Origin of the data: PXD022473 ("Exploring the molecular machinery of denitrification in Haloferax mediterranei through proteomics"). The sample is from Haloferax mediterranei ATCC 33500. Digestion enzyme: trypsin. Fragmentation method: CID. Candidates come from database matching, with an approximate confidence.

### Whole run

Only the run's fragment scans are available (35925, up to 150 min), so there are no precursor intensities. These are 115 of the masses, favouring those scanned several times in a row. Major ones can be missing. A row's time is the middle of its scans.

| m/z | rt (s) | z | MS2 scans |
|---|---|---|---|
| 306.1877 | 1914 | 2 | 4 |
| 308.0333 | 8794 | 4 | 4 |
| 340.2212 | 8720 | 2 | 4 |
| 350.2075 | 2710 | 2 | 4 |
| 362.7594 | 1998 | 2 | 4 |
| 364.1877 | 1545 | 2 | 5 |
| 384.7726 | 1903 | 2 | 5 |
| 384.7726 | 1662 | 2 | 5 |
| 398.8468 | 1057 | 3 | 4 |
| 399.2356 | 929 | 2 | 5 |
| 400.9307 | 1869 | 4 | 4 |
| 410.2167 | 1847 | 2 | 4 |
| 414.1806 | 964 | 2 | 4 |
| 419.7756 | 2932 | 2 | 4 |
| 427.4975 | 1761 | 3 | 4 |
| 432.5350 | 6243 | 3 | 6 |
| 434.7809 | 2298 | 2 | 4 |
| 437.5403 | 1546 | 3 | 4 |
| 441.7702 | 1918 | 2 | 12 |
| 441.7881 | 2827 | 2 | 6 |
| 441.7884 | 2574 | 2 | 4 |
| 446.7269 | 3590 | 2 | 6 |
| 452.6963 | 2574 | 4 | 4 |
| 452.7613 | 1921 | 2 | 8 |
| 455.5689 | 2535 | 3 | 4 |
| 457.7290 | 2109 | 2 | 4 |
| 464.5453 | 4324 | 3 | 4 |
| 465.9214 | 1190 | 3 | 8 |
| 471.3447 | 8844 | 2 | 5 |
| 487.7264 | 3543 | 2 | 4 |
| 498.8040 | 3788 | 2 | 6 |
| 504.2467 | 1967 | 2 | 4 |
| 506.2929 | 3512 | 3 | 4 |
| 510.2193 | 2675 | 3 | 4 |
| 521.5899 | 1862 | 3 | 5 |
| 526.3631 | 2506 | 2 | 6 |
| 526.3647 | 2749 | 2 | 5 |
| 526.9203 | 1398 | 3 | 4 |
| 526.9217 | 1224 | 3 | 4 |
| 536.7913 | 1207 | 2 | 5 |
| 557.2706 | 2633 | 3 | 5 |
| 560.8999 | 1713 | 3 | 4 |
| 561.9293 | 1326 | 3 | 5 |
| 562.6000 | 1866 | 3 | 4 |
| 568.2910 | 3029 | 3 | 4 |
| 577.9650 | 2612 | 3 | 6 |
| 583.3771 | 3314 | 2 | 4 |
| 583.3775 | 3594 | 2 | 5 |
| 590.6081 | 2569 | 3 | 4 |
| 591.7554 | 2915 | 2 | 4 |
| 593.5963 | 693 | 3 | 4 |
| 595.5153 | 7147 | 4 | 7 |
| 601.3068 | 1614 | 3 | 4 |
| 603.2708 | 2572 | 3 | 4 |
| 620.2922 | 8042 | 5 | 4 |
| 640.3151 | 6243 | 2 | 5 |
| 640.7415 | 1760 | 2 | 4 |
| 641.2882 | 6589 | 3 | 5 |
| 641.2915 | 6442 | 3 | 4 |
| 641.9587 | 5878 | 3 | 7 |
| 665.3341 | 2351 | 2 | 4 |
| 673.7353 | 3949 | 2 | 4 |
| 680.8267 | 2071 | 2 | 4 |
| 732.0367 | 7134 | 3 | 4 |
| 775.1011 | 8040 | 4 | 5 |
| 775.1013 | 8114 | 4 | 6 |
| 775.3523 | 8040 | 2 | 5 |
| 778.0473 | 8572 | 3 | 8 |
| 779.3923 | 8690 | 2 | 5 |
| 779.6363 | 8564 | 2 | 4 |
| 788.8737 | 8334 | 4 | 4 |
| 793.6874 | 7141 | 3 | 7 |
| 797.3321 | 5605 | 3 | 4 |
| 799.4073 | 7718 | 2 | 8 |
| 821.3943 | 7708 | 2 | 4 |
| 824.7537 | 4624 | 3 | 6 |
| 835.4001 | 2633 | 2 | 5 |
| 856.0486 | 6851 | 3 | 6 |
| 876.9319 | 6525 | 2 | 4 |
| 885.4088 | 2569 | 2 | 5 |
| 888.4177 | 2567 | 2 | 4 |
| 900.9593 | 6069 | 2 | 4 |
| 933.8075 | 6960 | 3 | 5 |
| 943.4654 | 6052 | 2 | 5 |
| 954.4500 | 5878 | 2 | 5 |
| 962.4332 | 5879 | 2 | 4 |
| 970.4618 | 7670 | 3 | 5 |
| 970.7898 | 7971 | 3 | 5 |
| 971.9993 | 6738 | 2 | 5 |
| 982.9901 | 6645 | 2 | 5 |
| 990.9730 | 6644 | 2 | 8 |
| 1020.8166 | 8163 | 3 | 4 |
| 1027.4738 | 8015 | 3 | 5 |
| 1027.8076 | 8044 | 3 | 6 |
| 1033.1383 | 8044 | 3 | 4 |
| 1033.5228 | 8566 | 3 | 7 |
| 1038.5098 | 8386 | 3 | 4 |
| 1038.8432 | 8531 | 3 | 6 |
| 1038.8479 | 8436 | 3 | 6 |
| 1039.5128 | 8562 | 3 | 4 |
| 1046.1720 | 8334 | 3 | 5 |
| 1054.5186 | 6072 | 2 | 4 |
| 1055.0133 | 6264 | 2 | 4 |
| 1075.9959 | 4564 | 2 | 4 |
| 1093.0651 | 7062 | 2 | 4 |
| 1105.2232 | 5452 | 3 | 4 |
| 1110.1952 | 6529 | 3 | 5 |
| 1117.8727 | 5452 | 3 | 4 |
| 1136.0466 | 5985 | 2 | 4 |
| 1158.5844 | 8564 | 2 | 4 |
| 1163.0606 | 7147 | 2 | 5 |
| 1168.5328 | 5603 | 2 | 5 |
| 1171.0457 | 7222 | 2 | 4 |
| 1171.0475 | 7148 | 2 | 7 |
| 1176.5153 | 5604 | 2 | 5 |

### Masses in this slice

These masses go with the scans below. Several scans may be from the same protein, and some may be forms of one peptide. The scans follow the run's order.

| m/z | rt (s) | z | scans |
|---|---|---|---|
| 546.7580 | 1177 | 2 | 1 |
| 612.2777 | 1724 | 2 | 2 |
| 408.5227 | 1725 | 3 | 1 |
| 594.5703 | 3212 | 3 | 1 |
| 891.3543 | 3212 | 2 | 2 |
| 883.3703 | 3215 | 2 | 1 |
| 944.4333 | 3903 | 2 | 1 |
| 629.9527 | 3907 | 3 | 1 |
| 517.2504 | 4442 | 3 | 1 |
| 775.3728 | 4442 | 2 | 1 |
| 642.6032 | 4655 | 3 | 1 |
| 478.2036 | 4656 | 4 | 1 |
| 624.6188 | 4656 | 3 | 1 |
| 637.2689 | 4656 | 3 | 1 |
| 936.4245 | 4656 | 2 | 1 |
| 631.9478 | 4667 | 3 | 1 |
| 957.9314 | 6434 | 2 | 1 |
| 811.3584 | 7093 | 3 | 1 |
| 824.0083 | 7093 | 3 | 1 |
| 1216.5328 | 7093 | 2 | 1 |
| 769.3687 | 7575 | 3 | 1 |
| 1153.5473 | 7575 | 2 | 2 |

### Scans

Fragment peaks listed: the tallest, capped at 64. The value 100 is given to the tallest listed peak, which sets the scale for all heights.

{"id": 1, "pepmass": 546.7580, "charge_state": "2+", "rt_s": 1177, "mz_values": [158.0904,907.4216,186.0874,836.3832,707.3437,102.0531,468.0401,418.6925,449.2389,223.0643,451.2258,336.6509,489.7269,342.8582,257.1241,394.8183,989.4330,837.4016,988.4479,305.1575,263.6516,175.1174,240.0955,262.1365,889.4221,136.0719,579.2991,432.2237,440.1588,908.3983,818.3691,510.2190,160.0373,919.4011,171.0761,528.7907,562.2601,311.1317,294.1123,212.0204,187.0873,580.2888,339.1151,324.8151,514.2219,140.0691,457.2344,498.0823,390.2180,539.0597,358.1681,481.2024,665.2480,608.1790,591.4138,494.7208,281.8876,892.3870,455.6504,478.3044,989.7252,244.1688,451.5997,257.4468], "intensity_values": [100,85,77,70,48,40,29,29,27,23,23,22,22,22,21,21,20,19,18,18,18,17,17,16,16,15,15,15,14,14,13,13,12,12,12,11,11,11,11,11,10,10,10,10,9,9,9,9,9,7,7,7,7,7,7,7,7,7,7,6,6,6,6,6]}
Candidate: NAAEQQFER
Est. probability: 99%
Peak annotations:
| m/z | ion |
|---|---|
| 102.0531 | immonium E |
| 158.0904 | a2 |
| 175.1174 | y1 |
| 186.0874 | b2 |
| 240.0955 | b3-NH3 |
| 257.1241 | b3 |
| 418.6925 | y6++ |
| 451.2258 | y3 |
| 489.7269 | y8++ |
| 514.2219 | b5 |
| 562.2601 | y4-NH3 |
| 707.3437 | y5 |
| 818.3691 | y6-H2O |
| 836.3832 | y6 |
| 889.4221 | y7-H2O |
| 907.4216 | y7 |

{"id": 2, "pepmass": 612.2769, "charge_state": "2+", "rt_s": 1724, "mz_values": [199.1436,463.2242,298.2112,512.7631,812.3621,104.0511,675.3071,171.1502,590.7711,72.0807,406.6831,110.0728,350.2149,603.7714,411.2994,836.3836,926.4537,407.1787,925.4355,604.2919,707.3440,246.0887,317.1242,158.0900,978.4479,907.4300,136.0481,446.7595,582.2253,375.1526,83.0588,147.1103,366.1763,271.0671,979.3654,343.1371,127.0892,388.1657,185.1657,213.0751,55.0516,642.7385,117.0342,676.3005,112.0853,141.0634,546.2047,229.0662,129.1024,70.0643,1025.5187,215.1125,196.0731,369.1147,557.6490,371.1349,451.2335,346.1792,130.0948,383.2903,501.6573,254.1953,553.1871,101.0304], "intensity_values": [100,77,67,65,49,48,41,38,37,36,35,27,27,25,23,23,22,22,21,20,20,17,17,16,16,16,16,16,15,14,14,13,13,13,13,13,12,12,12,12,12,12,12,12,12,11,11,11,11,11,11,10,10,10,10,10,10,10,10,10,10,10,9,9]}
Relative to scan 1, this peptide measures about 131.04 Da heavier. Recurring here: that scan's y3, y5, y6 and y7. Moved by the same mass: scan 1's b2 to 317.1242 (b3 here), b3 to 388.1657 (b4 here).
Candidate: MNAAEQQFER
Est. probability: 99%
Peak annotations:
| m/z | ion |
|---|---|
| 104.0511 | immonium M |
| 112.0853 | immonium R-NH3 |
| 158.0900 | y1-NH3 |
| 229.0662 | b2-NH3 |
| 246.0887 | b2 |
| 317.1242 | b3 |
| 371.1349 | b4-NH3 |
| 388.1657 | b4 |
| 451.2335 | y3 |
| 603.7714 | prec-NH3++ |
| 707.3440 | y5 |
| 836.3836 | y6 |
| 907.4300 | y7 |
| 978.4479 | y8 |

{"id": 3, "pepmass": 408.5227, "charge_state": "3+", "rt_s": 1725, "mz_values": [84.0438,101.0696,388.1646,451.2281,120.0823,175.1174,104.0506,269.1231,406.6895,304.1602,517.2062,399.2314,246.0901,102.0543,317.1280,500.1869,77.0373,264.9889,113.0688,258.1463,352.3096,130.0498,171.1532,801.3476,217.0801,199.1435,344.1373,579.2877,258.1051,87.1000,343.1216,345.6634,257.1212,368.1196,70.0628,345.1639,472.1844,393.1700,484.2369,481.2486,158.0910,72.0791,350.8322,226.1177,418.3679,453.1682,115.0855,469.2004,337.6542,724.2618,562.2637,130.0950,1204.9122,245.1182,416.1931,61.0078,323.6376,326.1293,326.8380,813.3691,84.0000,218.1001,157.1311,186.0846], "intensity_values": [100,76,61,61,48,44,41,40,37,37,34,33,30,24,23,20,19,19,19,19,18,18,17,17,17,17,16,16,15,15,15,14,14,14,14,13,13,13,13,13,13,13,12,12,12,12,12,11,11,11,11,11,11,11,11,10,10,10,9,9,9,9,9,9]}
Same neutral mass as scan 2, at another charge and at about the same time. The peaks in common include scan 2's b2, b3, b4 and y3.
Candidate: MNAAEQQFER
Est. probability: 99%
Peak annotations:
| m/z | ion |
|---|---|
| 84.0438 | immonium E-H2O |
| 101.0696 | immonium Q |
| 102.0543 | immonium E |
| 104.0506 | immonium M |
| 120.0823 | immonium F |
| 158.0910 | y1-NH3 |
| 175.1174 | y1 |
| 226.1177 | y3++ |
| 246.0901 | b2 |
| 304.1602 | y2 |
| 317.1280 | b3 |
| 345.6634 | y5-NH3++ |
| 388.1646 | b4 |
| 451.2281 | y3 |
| 517.2062 | b5 |
| 562.2637 | y4-NH3 |
| 579.2877 | y4 |

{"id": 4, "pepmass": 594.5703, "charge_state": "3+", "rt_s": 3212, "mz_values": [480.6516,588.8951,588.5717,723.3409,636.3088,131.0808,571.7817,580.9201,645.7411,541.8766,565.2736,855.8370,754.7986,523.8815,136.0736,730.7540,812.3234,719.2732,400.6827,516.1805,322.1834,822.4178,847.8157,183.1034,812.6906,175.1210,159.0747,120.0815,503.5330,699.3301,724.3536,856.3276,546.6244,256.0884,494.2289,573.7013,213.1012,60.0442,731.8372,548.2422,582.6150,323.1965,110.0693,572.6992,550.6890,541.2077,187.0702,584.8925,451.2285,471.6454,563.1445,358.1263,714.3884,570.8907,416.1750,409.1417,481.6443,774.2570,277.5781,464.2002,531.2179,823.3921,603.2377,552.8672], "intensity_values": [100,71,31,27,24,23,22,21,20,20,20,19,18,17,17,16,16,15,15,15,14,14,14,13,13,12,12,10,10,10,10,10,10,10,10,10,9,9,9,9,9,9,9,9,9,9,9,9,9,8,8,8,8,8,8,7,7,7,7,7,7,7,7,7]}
Candidate: ASDAFEGEDVSANEFR + a calcium ion in place of two protons (+37.947 Da) (site open)
Est. probability: 90%
Peak annotations:
| m/z | ion |
|---|---|
| 60.0442 | immonium S |
| 120.0815 | immonium F |
| 131.0808 | a2 |
| 159.0747 | b2 |
| 175.1210 | y1 |
| 187.0702 | int DA |
| 256.0884 | b3-H2O |
| 322.1834 | y2 |
| 451.2285 | y3 |
| 503.5330 | y13+++ |
| 541.8766 | y14+++ |
| 548.2422 | y4-NH3 |
| 565.2736 | y4 |
| 570.8907 | y15+++ |
| 588.5717 | prec-H2O+++ |
| 588.8951 | prec-NH3+++ |
| 636.3088 | y5 |
| 645.7411 | y11++ |
| 719.2732 | y12++ |
| 723.3409 | y6 |
| 754.7986 | y13++ |
| 812.3234 | y14++ |
| 822.4178 | y7 |
| 855.8370 | y15++ |

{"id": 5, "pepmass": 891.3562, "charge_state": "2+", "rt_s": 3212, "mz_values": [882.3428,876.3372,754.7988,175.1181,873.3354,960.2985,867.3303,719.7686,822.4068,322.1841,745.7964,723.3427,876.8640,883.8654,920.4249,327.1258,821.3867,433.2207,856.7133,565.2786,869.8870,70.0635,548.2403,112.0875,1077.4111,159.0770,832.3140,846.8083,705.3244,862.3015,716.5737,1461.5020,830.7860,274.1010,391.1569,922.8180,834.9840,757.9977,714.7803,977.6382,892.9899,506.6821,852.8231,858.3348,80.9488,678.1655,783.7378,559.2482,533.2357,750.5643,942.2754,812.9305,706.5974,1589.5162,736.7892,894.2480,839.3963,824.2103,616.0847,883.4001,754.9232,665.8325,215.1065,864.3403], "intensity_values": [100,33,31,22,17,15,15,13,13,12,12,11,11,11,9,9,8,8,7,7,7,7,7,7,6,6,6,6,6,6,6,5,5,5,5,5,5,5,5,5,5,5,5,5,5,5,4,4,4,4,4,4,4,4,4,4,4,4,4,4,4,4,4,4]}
Candidate: ASDAFEGEDVSANEFR and a potassium ion in place of a proton (+37.956 Da), position not fixed by the fragments
Est. probability: 40%
Lower-ranked matches: something else 60%
Peak annotations:
| m/z | ion |
|---|---|
| 112.0875 | immonium R-NH3 |
| 159.0770 | b2 |
| 175.1181 | y1 |
| 274.1010 | b3 |
| 322.1841 | y2 |
| 327.1258 | b4-H2O |
| 391.1569 | int NEF |
| 433.2207 | y3-H2O |
| 548.2403 | y4-NH3 |
| 565.2786 | y4 |
| 705.3244 | y6-H2O |
| 723.3427 | y6 |
| 745.7964 | y13-H2O++ |
| 754.7988 | y13++ |
| 822.4068 | y7 |
| 882.3428 | prec-H2O++ |
| 920.4249 | y8-NH3 |
| 942.2754 | b9-H2O |
| 960.2985 | b9 |

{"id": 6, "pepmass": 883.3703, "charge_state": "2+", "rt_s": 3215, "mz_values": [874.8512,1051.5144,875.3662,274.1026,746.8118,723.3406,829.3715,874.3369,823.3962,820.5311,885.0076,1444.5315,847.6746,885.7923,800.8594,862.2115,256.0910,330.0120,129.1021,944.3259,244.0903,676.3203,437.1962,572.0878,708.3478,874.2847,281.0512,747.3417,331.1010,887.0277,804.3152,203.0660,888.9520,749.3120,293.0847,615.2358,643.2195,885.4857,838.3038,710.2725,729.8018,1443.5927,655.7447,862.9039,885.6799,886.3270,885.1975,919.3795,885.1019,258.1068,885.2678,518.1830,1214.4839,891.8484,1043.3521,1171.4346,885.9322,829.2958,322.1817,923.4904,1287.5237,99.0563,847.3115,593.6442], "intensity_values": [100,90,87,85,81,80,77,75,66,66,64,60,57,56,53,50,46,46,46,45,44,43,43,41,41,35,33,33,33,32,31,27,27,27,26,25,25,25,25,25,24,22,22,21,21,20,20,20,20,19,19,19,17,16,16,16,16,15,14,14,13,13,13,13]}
Candidate: unknown

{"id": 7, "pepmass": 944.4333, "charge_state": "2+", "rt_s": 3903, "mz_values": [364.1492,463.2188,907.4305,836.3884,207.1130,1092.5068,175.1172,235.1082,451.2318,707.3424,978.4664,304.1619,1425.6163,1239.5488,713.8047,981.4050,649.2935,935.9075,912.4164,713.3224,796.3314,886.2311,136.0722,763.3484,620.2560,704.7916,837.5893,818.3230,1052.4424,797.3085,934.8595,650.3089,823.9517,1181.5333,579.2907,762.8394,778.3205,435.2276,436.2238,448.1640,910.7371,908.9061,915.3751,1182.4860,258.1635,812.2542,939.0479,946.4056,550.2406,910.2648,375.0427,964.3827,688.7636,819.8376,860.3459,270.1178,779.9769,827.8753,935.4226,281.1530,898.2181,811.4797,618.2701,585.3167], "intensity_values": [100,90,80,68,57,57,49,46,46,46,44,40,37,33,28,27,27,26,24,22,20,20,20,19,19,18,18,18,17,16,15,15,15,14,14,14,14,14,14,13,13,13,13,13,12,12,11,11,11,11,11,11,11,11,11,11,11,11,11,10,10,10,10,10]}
Against scan 3, the neutral mass is about 664.31 Da heavier. The peaks in common include scan 3's y1, y2, y3 and y4.
Candidate: AYEVWM(+15.99)NAAEQQFER
Est. probability: 90%
Peak annotations:
| m/z | ion |
|---|---|
| 175.1172 | y1 |
| 207.1130 | a2 |
| 235.1082 | b2 |
| 304.1619 | y2 |
| 364.1492 | b3 |
| 448.1640 | int WM(+15.99)N |
| 451.2318 | y3 |
| 463.2188 | b4 |
| 579.2907 | y4 |
| 649.2935 | b5 |
| 704.7916 | y11-NH3++ |
| 707.3424 | y5 |
| 713.3224 | y11++ |
| 762.8394 | y12++ |
| 778.3205 | b6-H2O |
| 796.3314 | b6 |
| 836.3884 | y6 |
| 907.4305 | y7 |
| 908.9061 | y14++ |
| 912.4164 | prec-CH4SO++ |
| 935.4226 | prec-H2O++ |
| 935.9075 | prec-NH3++ |
| 964.3827 | b8-NH3 |
| 978.4664 | y8 |
| 981.4050 | b8 |
| 1052.4424 | b9 |
| 1092.5068 | y9 |
| 1239.5488 | y10 |
| 1425.6163 | y11 |

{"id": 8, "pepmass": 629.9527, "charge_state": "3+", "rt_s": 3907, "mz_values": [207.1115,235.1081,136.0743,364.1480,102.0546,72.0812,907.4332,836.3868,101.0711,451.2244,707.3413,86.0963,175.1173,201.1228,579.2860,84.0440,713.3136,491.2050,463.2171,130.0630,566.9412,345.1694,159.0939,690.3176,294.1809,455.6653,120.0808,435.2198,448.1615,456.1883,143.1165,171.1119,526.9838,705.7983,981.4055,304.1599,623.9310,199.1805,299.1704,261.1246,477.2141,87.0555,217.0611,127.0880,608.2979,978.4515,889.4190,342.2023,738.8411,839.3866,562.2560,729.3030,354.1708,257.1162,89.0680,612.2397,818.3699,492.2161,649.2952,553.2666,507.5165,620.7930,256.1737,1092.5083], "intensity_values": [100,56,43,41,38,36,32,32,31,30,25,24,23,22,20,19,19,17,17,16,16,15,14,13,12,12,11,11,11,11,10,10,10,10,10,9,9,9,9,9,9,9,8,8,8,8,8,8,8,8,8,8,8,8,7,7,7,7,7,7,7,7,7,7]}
The same neutral mass as scan 7, in a different charge state and at about the same time. The peaks in common include that scan's y3, y4, y5, y6, y7, y8, y9 and y11++.
Candidate: AYEVWM(+15.99)NAAEQQFER
Est. probability: 99%
Peak annotations:
| m/z | ion |
|---|---|
| 72.0812 | immonium V |
| 84.0440 | immonium E-H2O |
| 87.0555 | immonium N |
| 101.0711 | immonium Q |
| 102.0546 | immonium E |
| 120.0808 | immonium F |
| 136.0743 | immonium Y |
| 159.0939 | immonium W |
| 175.1173 | y1 |
| 207.1115 | a2 |
| 235.1081 | b2 |
| 304.1599 | y2 |
| 345.1694 | y5-H2O++ |
| 354.1708 | y5++ |
| 364.1480 | b3 |
| 435.2198 | a4 |
| 448.1615 | int WM(+15.99)N |
| 451.2244 | y3 |
| 463.2171 | b4 |
| 562.2560 | y4-NH3 |
| 579.2860 | y4 |
| 649.2952 | b5 |
| 690.3176 | y5-NH3 |
| 707.3413 | y5 |
| 713.3136 | y11++ |
| 818.3699 | y6-H2O |
| 836.3868 | y6 |
| 889.4190 | y7-H2O |
| 907.4332 | y7 |
| 978.4515 | y8 |
| 981.4055 | b8 |
| 1092.5083 | y9 |

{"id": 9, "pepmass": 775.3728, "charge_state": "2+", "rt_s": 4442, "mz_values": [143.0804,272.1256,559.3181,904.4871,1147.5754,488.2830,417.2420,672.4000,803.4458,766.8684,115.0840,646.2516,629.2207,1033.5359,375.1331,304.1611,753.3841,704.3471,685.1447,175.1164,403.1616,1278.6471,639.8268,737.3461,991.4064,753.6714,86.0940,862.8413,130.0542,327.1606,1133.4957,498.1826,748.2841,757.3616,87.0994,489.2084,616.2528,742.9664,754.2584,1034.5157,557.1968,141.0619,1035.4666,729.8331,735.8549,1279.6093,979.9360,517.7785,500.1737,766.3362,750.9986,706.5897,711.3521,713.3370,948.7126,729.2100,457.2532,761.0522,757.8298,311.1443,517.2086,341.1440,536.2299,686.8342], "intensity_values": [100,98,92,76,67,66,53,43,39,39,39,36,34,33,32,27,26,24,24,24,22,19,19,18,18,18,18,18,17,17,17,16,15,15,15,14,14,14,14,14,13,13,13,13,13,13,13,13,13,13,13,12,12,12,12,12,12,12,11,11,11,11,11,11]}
Candidate: AAEMNETMLAALER
Est. probability: 99%
Peak annotations:
| m/z | ion |
|---|---|
| 86.0940 | immonium L/I |
| 143.0804 | b2 |
| 175.1164 | y1 |
| 272.1256 | b3 |
| 304.1611 | y2 |
| 375.1331 | int EMN |
| 403.1616 | b4 |
| 417.2420 | y3 |
| 488.2830 | y4 |
| 489.2084 | a5 |
| 500.1737 | b5-NH3 |
| 517.2086 | b5 |
| 559.3181 | y5 |
| 629.2207 | b6-NH3 |
| 646.2516 | b6 |
| 672.4000 | y6 |
| 704.3471 | y12++ |
| 766.8684 | prec-NH3++ |
| 803.4458 | y7 |
| 904.4871 | y8 |
| 991.4064 | b9 |
| 1033.5359 | y9 |
| 1133.4957 | b11 |
| 1147.5754 | y10 |

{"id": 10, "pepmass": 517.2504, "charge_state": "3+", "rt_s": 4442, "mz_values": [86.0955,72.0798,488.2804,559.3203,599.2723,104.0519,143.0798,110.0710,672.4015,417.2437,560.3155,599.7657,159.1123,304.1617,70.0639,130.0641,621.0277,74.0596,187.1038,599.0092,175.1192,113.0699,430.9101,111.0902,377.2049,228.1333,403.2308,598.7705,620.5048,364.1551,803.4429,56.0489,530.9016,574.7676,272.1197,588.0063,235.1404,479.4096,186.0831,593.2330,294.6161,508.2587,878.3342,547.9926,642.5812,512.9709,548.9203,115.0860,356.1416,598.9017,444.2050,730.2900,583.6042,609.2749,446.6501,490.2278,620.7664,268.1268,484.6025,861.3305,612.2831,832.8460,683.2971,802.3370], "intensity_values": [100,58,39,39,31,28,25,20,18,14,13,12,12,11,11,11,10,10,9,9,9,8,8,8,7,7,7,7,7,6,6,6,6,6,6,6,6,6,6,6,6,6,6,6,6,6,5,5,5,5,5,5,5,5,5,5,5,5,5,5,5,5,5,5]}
The same neutral mass as scan 9, at another charge and at about the same time. Shared peaks include that scan's b3, y1, y2, y3, y4, y5, y6 and y7.
Candidate: AAEMNETMLAALER
Est. probability: 99%
Peak annotations:
| m/z | ion |
|---|---|
| 74.0596 | immonium T |
| 86.0955 | immonium L/I |
| 104.0519 | immonium M |
| 115.0860 | a2 |
| 143.0798 | b2 |
| 175.1192 | y1 |
| 272.1197 | b3 |
| 304.1617 | y2 |
| 417.2437 | y3 |
| 488.2804 | y4 |
| 508.2587 | y9-H2O++ |
| 559.3203 | y5 |
| 672.4015 | y6 |
| 803.4429 | y7 |
| 878.3342 | b8 |

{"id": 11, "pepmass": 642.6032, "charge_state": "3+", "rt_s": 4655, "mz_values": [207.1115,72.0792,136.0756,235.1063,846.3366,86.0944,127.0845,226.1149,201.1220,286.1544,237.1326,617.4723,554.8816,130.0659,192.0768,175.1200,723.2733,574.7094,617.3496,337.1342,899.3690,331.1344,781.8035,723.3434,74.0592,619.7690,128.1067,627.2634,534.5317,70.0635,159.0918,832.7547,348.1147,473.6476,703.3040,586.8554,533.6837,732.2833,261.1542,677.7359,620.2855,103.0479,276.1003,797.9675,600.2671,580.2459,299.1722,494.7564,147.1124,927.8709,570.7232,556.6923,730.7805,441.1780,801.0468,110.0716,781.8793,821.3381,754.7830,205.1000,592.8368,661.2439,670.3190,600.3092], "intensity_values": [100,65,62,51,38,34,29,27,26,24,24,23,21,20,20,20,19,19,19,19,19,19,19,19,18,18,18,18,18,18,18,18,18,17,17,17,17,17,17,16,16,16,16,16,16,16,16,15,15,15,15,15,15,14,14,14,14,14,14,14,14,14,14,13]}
Candidate: unknown

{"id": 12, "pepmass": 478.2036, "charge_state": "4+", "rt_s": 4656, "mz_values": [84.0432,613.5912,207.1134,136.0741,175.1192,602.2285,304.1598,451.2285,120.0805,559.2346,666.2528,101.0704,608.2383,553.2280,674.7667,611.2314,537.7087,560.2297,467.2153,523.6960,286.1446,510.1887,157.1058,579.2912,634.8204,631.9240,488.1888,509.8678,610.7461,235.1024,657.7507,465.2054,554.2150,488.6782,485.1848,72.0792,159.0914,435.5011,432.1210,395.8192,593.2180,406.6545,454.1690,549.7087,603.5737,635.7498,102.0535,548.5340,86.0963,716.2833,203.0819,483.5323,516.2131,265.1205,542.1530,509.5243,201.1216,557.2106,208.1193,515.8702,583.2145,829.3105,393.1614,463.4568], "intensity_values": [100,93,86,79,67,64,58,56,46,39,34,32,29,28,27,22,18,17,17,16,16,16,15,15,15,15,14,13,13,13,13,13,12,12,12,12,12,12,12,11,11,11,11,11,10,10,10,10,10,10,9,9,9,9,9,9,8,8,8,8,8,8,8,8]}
Candidate: AYEVWMNAAEQQFER with a potassium ion in place of a proton (+37.956 Da); the site is not settled
Est. probability: 40%
Lower-ranked matches: something else 60%
Peak annotations:
| m/z | ion |
|---|---|
| 72.0792 | immonium V |
| 84.0432 | immonium E-H2O |
| 101.0704 | immonium Q |
| 102.0535 | immonium E |
| 120.0805 | immonium F |
| 136.0741 | immonium Y |
| 159.0914 | immonium W |
| 175.1192 | y1 |
| 207.1134 | a2 |
| 208.1193 | a2 iso1 |
| 304.1598 | y2 |
| 451.2285 | y3 |
| 579.2912 | y4 |

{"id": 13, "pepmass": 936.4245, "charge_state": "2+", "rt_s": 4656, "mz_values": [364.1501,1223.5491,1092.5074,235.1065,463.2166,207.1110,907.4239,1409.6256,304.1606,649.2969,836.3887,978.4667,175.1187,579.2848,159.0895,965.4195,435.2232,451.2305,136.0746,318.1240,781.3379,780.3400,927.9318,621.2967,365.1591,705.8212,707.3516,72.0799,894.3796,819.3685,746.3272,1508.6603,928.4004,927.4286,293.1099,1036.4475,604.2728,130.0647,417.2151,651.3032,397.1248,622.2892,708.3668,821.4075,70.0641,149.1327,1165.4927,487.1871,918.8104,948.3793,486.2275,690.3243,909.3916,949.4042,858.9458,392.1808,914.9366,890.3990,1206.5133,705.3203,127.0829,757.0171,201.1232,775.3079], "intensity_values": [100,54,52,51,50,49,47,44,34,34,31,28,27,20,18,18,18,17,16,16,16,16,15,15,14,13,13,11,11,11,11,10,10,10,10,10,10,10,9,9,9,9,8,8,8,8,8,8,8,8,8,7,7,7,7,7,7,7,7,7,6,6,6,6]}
Against scan 8, this peptide measures about 16.00 Da lighter. The peaks in common include that scan's y2, y3, y4, y5, y6, y7, y8 and y9. Shifted by that mass, divided by the ion's charge: that scan's b8 to 965.4195, y11++ to 705.3203.
Candidate: AYEVWMNAAEQQFER
Est. probability: 99%
Peak annotations:
| m/z | ion |
|---|---|
| 72.0799 | immonium V |
| 136.0746 | immonium Y |
| 159.0895 | immonium W |
| 175.1187 | y1 |
| 207.1110 | a2 |
| 235.1065 | b2 |
| 304.1606 | y2 |
| 318.1240 | int WM |
| 364.1501 | b3 |
| 392.1808 | int YEV |
| 435.2232 | a4 |
| 451.2305 | y3 |
| 463.2166 | b4 |
| 579.2848 | y4 |
| 649.2969 | b5 |
| 690.3243 | y5-NH3 |
| 705.3203 | y11++ |
| 707.3516 | y5 |
| 746.3272 | y12-NH3++ |
| 780.3400 | b6 |
| 781.3379 | b6 iso1 |
| 819.3685 | y13++ |
| 836.3887 | y6 |
| 890.3990 | y7-NH3 |
| 894.3796 | b7 |
| 907.4239 | y7 |
| 927.4286 | prec-H2O++ |
| 927.9318 | prec-H2O++ iso1 |
| 948.3793 | b8-NH3 |
| 965.4195 | b8 |
| 978.4667 | y8 |
| 1036.4475 | b9 |
| 1092.5074 | y9 |
| 1165.4927 | b10 |
| 1206.5133 | y10-NH3 |
| 1223.5491 | y10 |
| 1409.6256 | y11 |

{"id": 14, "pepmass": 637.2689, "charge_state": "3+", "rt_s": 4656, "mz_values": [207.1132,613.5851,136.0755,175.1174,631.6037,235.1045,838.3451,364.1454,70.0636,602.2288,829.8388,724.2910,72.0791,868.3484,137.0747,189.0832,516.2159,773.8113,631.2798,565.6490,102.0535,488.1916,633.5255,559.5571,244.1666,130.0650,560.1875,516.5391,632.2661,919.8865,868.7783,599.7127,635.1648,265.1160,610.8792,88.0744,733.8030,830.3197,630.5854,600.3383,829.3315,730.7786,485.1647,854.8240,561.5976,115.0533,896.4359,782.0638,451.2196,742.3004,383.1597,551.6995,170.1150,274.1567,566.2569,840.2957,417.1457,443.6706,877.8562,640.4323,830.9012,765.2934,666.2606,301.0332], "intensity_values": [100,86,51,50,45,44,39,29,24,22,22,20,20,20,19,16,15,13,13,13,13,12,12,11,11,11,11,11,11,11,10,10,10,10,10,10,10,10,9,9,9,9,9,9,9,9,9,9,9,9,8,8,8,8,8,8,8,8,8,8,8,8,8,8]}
Candidate: no peptide assigned

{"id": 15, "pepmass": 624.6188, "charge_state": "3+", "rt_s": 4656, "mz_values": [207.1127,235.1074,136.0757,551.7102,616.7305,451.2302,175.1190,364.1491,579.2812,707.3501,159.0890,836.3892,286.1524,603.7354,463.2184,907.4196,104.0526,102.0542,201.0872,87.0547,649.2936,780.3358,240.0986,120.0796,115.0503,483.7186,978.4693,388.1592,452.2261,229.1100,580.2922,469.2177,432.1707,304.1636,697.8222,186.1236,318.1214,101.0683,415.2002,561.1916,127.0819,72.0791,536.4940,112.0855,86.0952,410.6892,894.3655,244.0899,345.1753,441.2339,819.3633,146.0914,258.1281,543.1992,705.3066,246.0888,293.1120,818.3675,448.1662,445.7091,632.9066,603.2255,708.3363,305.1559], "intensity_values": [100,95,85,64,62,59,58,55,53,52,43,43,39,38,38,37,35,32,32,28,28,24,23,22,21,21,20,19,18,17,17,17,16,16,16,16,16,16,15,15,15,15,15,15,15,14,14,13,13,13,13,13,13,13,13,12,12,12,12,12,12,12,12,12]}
Same neutral mass as scan 13, at another charge and at about the same time. Shared peaks include that scan's y3, y4, y5, y6, y7, y8, y11++ and y13++.
Candidate: AYEVWMNAAEQQFER
Est. probability: 99%
Peak annotations:
| m/z | ion |
|---|---|
| 72.0791 | immonium V |
| 87.0547 | immonium N |
| 102.0542 | immonium E |
| 104.0526 | immonium M |
| 112.0855 | immonium R-NH3 |
| 120.0796 | immonium F |
| 136.0757 | immonium Y |
| 159.0890 | immonium W |
| 175.1190 | y1 |
| 201.0872 | int AE |
| 207.1127 | a2 |
| 235.1074 | b2 |
| 246.0888 | int MN |
| 286.1524 | y2-H2O |
| 293.1120 | int YE |
| 304.1636 | y2 |
| 345.1753 | y5-H2O++ |
| 364.1491 | b3 |
| 432.1707 | int WMN |
| 445.7091 | y7-NH3++ |
| 451.2302 | y3 |
| 463.2184 | b4 |
| 579.2812 | y4 |
| 649.2936 | b5 |
| 705.3066 | y11++ |
| 707.3501 | y5 |
| 780.3358 | b6 |
| 818.3675 | y6-H2O |
| 819.3633 | y13++ |
| 836.3892 | y6 |
| 894.3655 | b7 |
| 907.4196 | y7 |
| 978.4693 | y8 |

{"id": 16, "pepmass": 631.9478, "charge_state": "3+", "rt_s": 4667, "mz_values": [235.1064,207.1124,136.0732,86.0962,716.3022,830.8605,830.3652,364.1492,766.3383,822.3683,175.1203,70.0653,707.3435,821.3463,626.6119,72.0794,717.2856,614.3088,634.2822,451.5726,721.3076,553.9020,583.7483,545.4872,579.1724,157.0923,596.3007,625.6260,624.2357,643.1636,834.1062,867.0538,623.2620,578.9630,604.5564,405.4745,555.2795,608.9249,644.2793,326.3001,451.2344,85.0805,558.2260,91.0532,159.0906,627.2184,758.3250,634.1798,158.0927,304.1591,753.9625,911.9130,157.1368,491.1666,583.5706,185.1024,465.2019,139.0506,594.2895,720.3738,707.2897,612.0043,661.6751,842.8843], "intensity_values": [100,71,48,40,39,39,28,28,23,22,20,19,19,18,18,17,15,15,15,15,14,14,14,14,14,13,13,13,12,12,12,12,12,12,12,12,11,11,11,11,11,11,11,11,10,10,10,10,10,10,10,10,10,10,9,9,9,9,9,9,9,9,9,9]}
Compared with scan 15, the neutral mass is about 21.99 Da heavier. Shared peaks include that scan's b2, b3, y1, y2, y3 and y5. Shifted by that mass, divided by the ion's charge: scan 15's y11++ to 716.3022, y13++ to 830.3652.
Candidate: AYEVWMNAAEQQFER with a sodium ion in place of a proton (+21.982 Da); the site is not settled
Est. probability: 90%
Peak annotations:
| m/z | ion |
|---|---|
| 72.0794 | immonium V |
| 136.0732 | immonium Y |
| 158.0927 | y1-NH3 |
| 159.0906 | immonium W |
| 175.1203 | y1 |
| 207.1124 | a2 |
| 235.1064 | b2 |
| 304.1591 | y2 |
| 364.1492 | b3 |
| 451.2344 | y3 |
| 465.2019 | y7++ |
| 623.2620 | y10++ |
| 707.2897 | y11-H2O++ |
| 707.3435 | y5 |
| 716.3022 | y11++ |
| 821.3463 | y13-H2O++ |
| 830.3652 | y13++ |
| 830.8605 | y13++ iso1 |
| 911.9130 | y14++ |

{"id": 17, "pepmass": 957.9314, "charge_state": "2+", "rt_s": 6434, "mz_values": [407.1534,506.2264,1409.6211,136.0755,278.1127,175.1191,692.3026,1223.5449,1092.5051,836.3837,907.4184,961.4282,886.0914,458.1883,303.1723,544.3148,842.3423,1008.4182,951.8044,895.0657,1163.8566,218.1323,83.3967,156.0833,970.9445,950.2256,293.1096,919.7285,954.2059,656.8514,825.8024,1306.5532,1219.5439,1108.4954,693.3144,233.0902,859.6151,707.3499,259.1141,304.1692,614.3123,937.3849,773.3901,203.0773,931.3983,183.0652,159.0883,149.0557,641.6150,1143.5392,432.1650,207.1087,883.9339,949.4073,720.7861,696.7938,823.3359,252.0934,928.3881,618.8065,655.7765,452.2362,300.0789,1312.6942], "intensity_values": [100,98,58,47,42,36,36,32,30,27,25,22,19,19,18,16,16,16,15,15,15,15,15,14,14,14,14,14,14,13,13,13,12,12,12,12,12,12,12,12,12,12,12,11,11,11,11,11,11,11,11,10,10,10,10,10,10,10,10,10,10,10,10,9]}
Compared with scan 15, this peptide measures about 43.01 Da heavier. Shared peaks include scan 15's y1, y5, y6 and y7. Moved by the same mass: that scan's b2 to 278.1127, b3 to 407.1534, b4 to 506.2264, b5 to 692.3026, b6 to 823.3359.
Candidate: (+43.01)-AYEVWMNAAEQQFER
Est. probability: 90%
Peak annotations:
| m/z | ion |
|---|---|
| 136.0755 | immonium Y |
| 175.1191 | y1 |
| 278.1127 | b2 |
| 407.1534 | b3 |
| 506.2264 | b4 |
| 692.3026 | b5 |
| 696.7938 | y11-NH3++ |
| 707.3499 | y5 |
| 823.3359 | b6 |
| 836.3837 | y6 |
| 907.4184 | y7 |
| 937.3849 | b7 |
| 949.4073 | prec-NH3++ |
| 961.4282 | y8-NH3 |
| 1008.4182 | b8 |
| 1092.5051 | y9 |
| 1223.5449 | y10 |
| 1409.6211 | y11 |

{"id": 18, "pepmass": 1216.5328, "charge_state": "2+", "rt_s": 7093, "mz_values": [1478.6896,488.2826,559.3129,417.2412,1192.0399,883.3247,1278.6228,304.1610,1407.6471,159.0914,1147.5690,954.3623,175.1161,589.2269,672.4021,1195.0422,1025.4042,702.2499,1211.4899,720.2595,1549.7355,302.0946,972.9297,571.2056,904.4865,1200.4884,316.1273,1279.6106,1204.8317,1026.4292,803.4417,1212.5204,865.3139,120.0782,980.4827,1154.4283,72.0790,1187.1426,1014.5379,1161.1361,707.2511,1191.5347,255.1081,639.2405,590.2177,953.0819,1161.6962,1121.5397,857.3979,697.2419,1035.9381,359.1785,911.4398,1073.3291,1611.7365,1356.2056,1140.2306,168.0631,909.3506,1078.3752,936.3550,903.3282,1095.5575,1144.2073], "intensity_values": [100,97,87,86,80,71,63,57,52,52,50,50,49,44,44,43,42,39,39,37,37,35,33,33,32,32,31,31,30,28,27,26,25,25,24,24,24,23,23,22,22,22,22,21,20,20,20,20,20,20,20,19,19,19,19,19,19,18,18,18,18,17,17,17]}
Relative to scan 9, this peptide measures about 882.32 Da heavier. Shared peaks include that scan's y2, y3, y4, y5, y6, y7, y8 and y10. Shifted by that mass: scan 9's b2 to 1025.4042 (b9 here), b3 to 1154.4283 (b10 here).
Candidate: GDEWTMYAAEMNETMLAALER
Est. probability: 99%
Peak annotations:
| m/z | ion |
|---|---|
| 159.0914 | immonium W |
| 175.1161 | y1 |
| 302.0946 | b3 |
| 304.1610 | y2 |
| 316.1273 | int EW |
| 417.2412 | y3 |
| 488.2826 | y4 |
| 559.3129 | y5 |
| 571.2056 | b5-H2O |
| 589.2269 | b5 |
| 672.4021 | y6 |
| 702.2499 | b6-H2O |
| 720.2595 | b6 |
| 803.4417 | y7 |
| 865.3139 | b7-H2O |
| 883.3247 | b7 |
| 904.4865 | y8 |
| 936.3550 | b8-H2O |
| 954.3623 | b8 |
| 972.9297 | y17++ |
| 1025.4042 | b9 |
| 1147.5690 | y10 |
| 1154.4283 | b10 |
| 1278.6228 | y11 |
| 1407.6471 | y12 |
| 1478.6896 | y13 |
| 1549.7355 | y14 |

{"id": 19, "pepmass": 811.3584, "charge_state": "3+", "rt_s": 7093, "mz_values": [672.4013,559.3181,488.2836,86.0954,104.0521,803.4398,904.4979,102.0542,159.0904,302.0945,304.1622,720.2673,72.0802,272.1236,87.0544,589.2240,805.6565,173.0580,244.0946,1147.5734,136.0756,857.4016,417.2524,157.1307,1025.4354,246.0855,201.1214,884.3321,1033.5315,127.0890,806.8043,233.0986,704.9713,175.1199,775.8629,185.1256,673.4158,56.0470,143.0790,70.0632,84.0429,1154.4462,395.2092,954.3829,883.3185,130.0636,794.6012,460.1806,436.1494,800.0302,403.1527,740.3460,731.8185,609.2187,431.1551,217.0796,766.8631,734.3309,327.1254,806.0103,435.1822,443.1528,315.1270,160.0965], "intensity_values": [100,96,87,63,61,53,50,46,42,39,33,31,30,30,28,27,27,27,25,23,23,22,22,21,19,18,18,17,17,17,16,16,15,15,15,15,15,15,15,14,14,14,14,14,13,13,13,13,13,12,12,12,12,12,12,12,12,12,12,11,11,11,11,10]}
The same neutral mass as scan 18, at another charge and at about the same time. The peaks in common include scan 18's y2, y3, y4, y5, y6, y7, y8 and y10.
Candidate: GDEWTMYAAEMNETMLAALER
Est. probability: 99%
Peak annotations:
| m/z | ion |
|---|---|
| 86.0954 | immonium L/I |
| 87.0544 | immonium N |
| 102.0542 | immonium E |
| 104.0521 | immonium M |
| 136.0756 | immonium Y |
| 159.0904 | immonium W |
| 173.0580 | b2 |
| 175.1199 | y1 |
| 244.0946 | int NE |
| 272.1236 | int AAE |
| 302.0945 | b3 |
| 304.1622 | y2 |
| 417.2524 | y3 |
| 431.1551 | int DEW |
| 488.2836 | y4 |
| 559.3181 | y5 |
| 589.2240 | b5 |
| 672.4013 | y6 |
| 720.2673 | b6 |
| 766.8631 | y14-NH3++ |
| 803.4398 | y7 |
| 883.3185 | b7 |
| 904.4979 | y8 |
| 954.3829 | b8 |
| 1033.5315 | y9 |
| 1147.5734 | y10 |
| 1154.4462 | b10 |

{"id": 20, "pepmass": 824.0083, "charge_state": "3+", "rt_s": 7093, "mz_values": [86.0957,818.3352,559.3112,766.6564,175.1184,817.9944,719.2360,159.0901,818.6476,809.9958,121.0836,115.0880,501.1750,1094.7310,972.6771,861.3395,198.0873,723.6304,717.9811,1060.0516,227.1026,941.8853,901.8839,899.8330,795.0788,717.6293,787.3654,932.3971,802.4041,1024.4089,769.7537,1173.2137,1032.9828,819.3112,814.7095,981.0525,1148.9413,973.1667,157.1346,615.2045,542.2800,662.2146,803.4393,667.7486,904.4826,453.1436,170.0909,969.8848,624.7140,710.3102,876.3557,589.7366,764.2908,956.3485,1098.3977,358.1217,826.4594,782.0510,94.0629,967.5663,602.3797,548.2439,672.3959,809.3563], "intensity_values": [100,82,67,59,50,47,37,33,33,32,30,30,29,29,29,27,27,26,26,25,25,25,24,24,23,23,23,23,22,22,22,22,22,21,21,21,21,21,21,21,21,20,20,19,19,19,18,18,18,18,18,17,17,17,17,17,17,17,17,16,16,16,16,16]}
Candidate: GDEWTMYAAEMNETMLAALER, carrying a potassium ion in place of a proton (+37.956 Da) at an undetermined site
Est. probability: 40%
Lower-ranked matches: something else 60%
Peak annotations:
| m/z | ion |
|---|---|
| 86.0957 | immonium L/I |
| 159.0901 | immonium W |
| 175.1184 | y1 |
| 542.2800 | y5-NH3 |
| 559.3112 | y5 |
| 672.3959 | y6 |
| 766.6564 | y19+++ |
| 803.4393 | y7 |
| 817.9944 | prec-H2O+++ |
| 818.3352 | prec-NH3+++ |
| 904.4826 | y8 |
| 932.3971 | y16-H2O++ |

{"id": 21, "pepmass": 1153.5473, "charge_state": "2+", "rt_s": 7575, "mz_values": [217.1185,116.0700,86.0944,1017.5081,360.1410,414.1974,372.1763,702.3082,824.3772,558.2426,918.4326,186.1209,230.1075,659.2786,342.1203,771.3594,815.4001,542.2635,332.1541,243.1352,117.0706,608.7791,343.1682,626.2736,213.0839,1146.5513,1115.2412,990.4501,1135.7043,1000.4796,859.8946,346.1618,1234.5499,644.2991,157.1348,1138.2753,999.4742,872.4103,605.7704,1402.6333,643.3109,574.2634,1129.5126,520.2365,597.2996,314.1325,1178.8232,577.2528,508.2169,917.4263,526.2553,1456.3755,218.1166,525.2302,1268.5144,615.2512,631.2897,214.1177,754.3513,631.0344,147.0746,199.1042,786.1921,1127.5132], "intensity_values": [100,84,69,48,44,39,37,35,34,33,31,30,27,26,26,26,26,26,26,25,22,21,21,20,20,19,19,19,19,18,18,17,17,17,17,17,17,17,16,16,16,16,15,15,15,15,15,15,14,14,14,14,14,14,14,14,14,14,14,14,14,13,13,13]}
Candidate: NVEAQTQFVESWLDALEETP
Est. probability: 99%
Peak annotations:
| m/z | ion |
|---|---|
| 86.0944 | immonium L/I |
| 116.0700 | y1 |
| 186.1209 | a2 |
| 199.1042 | y2-H2O |
| 214.1177 | b2 |
| 217.1185 | y2 |
| 243.1352 | int LE |
| 346.1618 | y3 |
| 360.1410 | int EET |
| 372.1763 | int LEE |
| 414.1974 | b4 |
| 525.2302 | b5-NH3 |
| 542.2635 | b5 |
| 626.2736 | b6-NH3 |
| 643.3109 | b6 |
| 754.3513 | b7-NH3 |
| 771.3594 | b7 |
| 918.4326 | b8 |
| 999.4742 | b9-H2O |
| 1000.4796 | b9-NH3 |
| 1017.5081 | b9 |
| 1129.5126 | b10-NH3 |
| 1146.5513 | b10 |
| 1402.6333 | b12-NH3 |

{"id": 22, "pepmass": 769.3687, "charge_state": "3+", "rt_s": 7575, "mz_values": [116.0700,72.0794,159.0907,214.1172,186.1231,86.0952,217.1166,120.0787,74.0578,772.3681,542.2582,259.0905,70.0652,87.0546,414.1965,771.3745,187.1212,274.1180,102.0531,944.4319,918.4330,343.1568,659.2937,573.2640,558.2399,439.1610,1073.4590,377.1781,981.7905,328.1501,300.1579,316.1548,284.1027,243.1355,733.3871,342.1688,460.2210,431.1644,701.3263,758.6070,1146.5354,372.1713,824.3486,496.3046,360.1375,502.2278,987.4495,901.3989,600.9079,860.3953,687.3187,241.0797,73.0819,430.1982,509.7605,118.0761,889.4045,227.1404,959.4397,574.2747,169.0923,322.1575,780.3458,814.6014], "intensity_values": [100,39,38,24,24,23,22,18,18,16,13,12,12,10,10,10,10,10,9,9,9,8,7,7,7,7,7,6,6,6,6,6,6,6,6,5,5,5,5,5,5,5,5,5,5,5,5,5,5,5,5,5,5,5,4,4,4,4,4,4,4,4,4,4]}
The same neutral mass as scan 21, at another charge and at about the same time. Recurring here: scan 21's b2, b4, b5, b8, b10, y1 and y2.
Candidate: NVEAQTQFVESWLDALEETP
Est. probability: 90%
Peak annotations:
| m/z | ion |
|---|---|
| 70.0652 | immonium P |
| 72.0794 | immonium V |
| 73.0819 | immonium V iso1 |
| 86.0952 | immonium L/I |
| 87.0546 | a1 |
| 102.0531 | immonium E |
| 116.0700 | y1 |
| 120.0787 | immonium F |
| 159.0907 | immonium W |
| 186.1231 | a2 |
| 214.1172 | b2 |
| 217.1166 | y2 |
| 241.0797 | int EE-H2O |
| 259.0905 | int EE |
| 274.1180 | int SW |
| 328.1501 | y3-H2O |
| 343.1568 | b3 |
| 360.1375 | int EET |
| 377.1781 | int TQF |
| 414.1965 | b4 |
| 502.2278 | int VESW |
| 542.2582 | b5 |
| 901.3989 | b8-NH3 |
| 918.4330 | b8 |
| 1146.5354 | b10 |

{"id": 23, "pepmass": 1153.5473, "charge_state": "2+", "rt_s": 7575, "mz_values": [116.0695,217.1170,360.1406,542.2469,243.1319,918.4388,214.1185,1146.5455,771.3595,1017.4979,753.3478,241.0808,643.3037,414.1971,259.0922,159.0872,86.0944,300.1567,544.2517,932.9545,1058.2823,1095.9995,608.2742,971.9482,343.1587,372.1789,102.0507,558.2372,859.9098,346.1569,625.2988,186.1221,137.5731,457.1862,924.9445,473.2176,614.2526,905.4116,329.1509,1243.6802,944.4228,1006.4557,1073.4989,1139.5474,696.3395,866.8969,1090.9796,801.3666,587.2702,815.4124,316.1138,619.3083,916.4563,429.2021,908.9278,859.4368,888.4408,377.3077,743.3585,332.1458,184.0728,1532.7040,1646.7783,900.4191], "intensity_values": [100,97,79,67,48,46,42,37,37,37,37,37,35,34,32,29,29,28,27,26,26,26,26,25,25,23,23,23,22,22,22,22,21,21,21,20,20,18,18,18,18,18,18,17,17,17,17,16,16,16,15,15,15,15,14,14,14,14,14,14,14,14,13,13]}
The same precursor as scan 21 and at about the same time. Shared peaks include scan 21's b6, b7, b8, b9, b10, y1, y2 and y3.
Candidate: NVEAQTQFVESWLDALEETP
Est. probability: 99%
Peak annotations:
| m/z | ion |
|---|---|
| 86.0944 | immonium L/I |
| 116.0695 | y1 |
| 186.1221 | a2 |
| 214.1185 | b2 |
| 217.1170 | y2 |
| 241.0808 | int EE-H2O |
| 243.1319 | int LE |
| 259.0922 | int EE |
| 300.1567 | int VEA |
| 343.1587 | b3 |
| 346.1569 | y3 |
| 360.1406 | int EET |
| 414.1971 | b4 |
| 457.1862 | y4-H2O |
| 542.2469 | b5 |
| 625.2988 | b6-H2O |
| 643.3037 | b6 |
| 753.3478 | b7-H2O |
| 771.3595 | b7 |
| 900.4191 | b8-H2O |
| 918.4388 | b8 |
| 1017.4979 | b9 |
| 1073.4989 | y9 |
| 1146.5455 | b10 |
| 1646.7783 | y14-NH3 |

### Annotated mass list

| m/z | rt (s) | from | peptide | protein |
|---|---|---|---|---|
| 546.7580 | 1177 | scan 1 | NAAEQQFER | phaE |
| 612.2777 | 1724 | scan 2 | MNAAEQQFER | phaE |
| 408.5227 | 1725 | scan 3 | MNAAEQQFER | phaE |
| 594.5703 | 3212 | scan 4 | ASDAFEGEDVSANEFR with a calcium ion in place of two protons (+37.947 Da); the site is not settled | phaE |
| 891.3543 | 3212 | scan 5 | ASDAFEGEDVSANEFR with a potassium ion in place of a proton (+37.956 Da) (unlocalised) (only a guess) | phaE, if the peptide is right |
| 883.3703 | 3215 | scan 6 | not assigned | - |
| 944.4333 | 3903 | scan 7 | AYEVWM(+15.99)NAAEQQFER | phaE |
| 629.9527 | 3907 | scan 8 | AYEVWM(+15.99)NAAEQQFER | phaE |
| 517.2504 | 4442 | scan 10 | AAEMNETMLAALER | phaE |
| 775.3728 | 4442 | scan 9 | AAEMNETMLAALER | phaE |
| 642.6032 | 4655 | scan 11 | not assigned | - |
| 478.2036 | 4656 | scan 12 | AYEVWMNAAEQQFER + a potassium ion in place of a proton (+37.956 Da) (site open) (only a guess) | phaE, if the peptide is right |
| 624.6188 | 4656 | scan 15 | AYEVWMNAAEQQFER | phaE |
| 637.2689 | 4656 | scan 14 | not assigned | - |
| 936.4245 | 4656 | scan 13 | AYEVWMNAAEQQFER | phaE |
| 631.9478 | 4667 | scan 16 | AYEVWMNAAEQQFER + a sodium ion in place of a proton (+21.982 Da) (site open) | phaE |
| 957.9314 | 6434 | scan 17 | (+43.01)-AYEVWMNAAEQQFER | phaE |
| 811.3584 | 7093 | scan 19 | GDEWTMYAAEMNETMLAALER | phaE |
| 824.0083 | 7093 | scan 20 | GDEWTMYAAEMNETMLAALER + a potassium ion in place of a proton (+37.956 Da) (site open) (only a guess) | phaE, if the peptide is right |
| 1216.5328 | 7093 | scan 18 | GDEWTMYAAEMNETMLAALER | phaE |
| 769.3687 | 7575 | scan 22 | NVEAQTQFVESWLDALEETP | phaE |
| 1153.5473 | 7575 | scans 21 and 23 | NVEAQTQFVESWLDALEETP | phaE |

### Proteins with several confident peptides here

- Scans 1, 2, 3, 4, 7, 8, 9, 10, 13, 15, 16, 17, 18, 19, 21, 22 and 23: 7 peptides of Poly(3-hydroxyalkanoate) polymerase subunit PhaE (phaE, I3R9Z3). These scans cover residues 6-46 and 63-93 of its 182 residues. Scans 5, 12 and 20 may belong here too.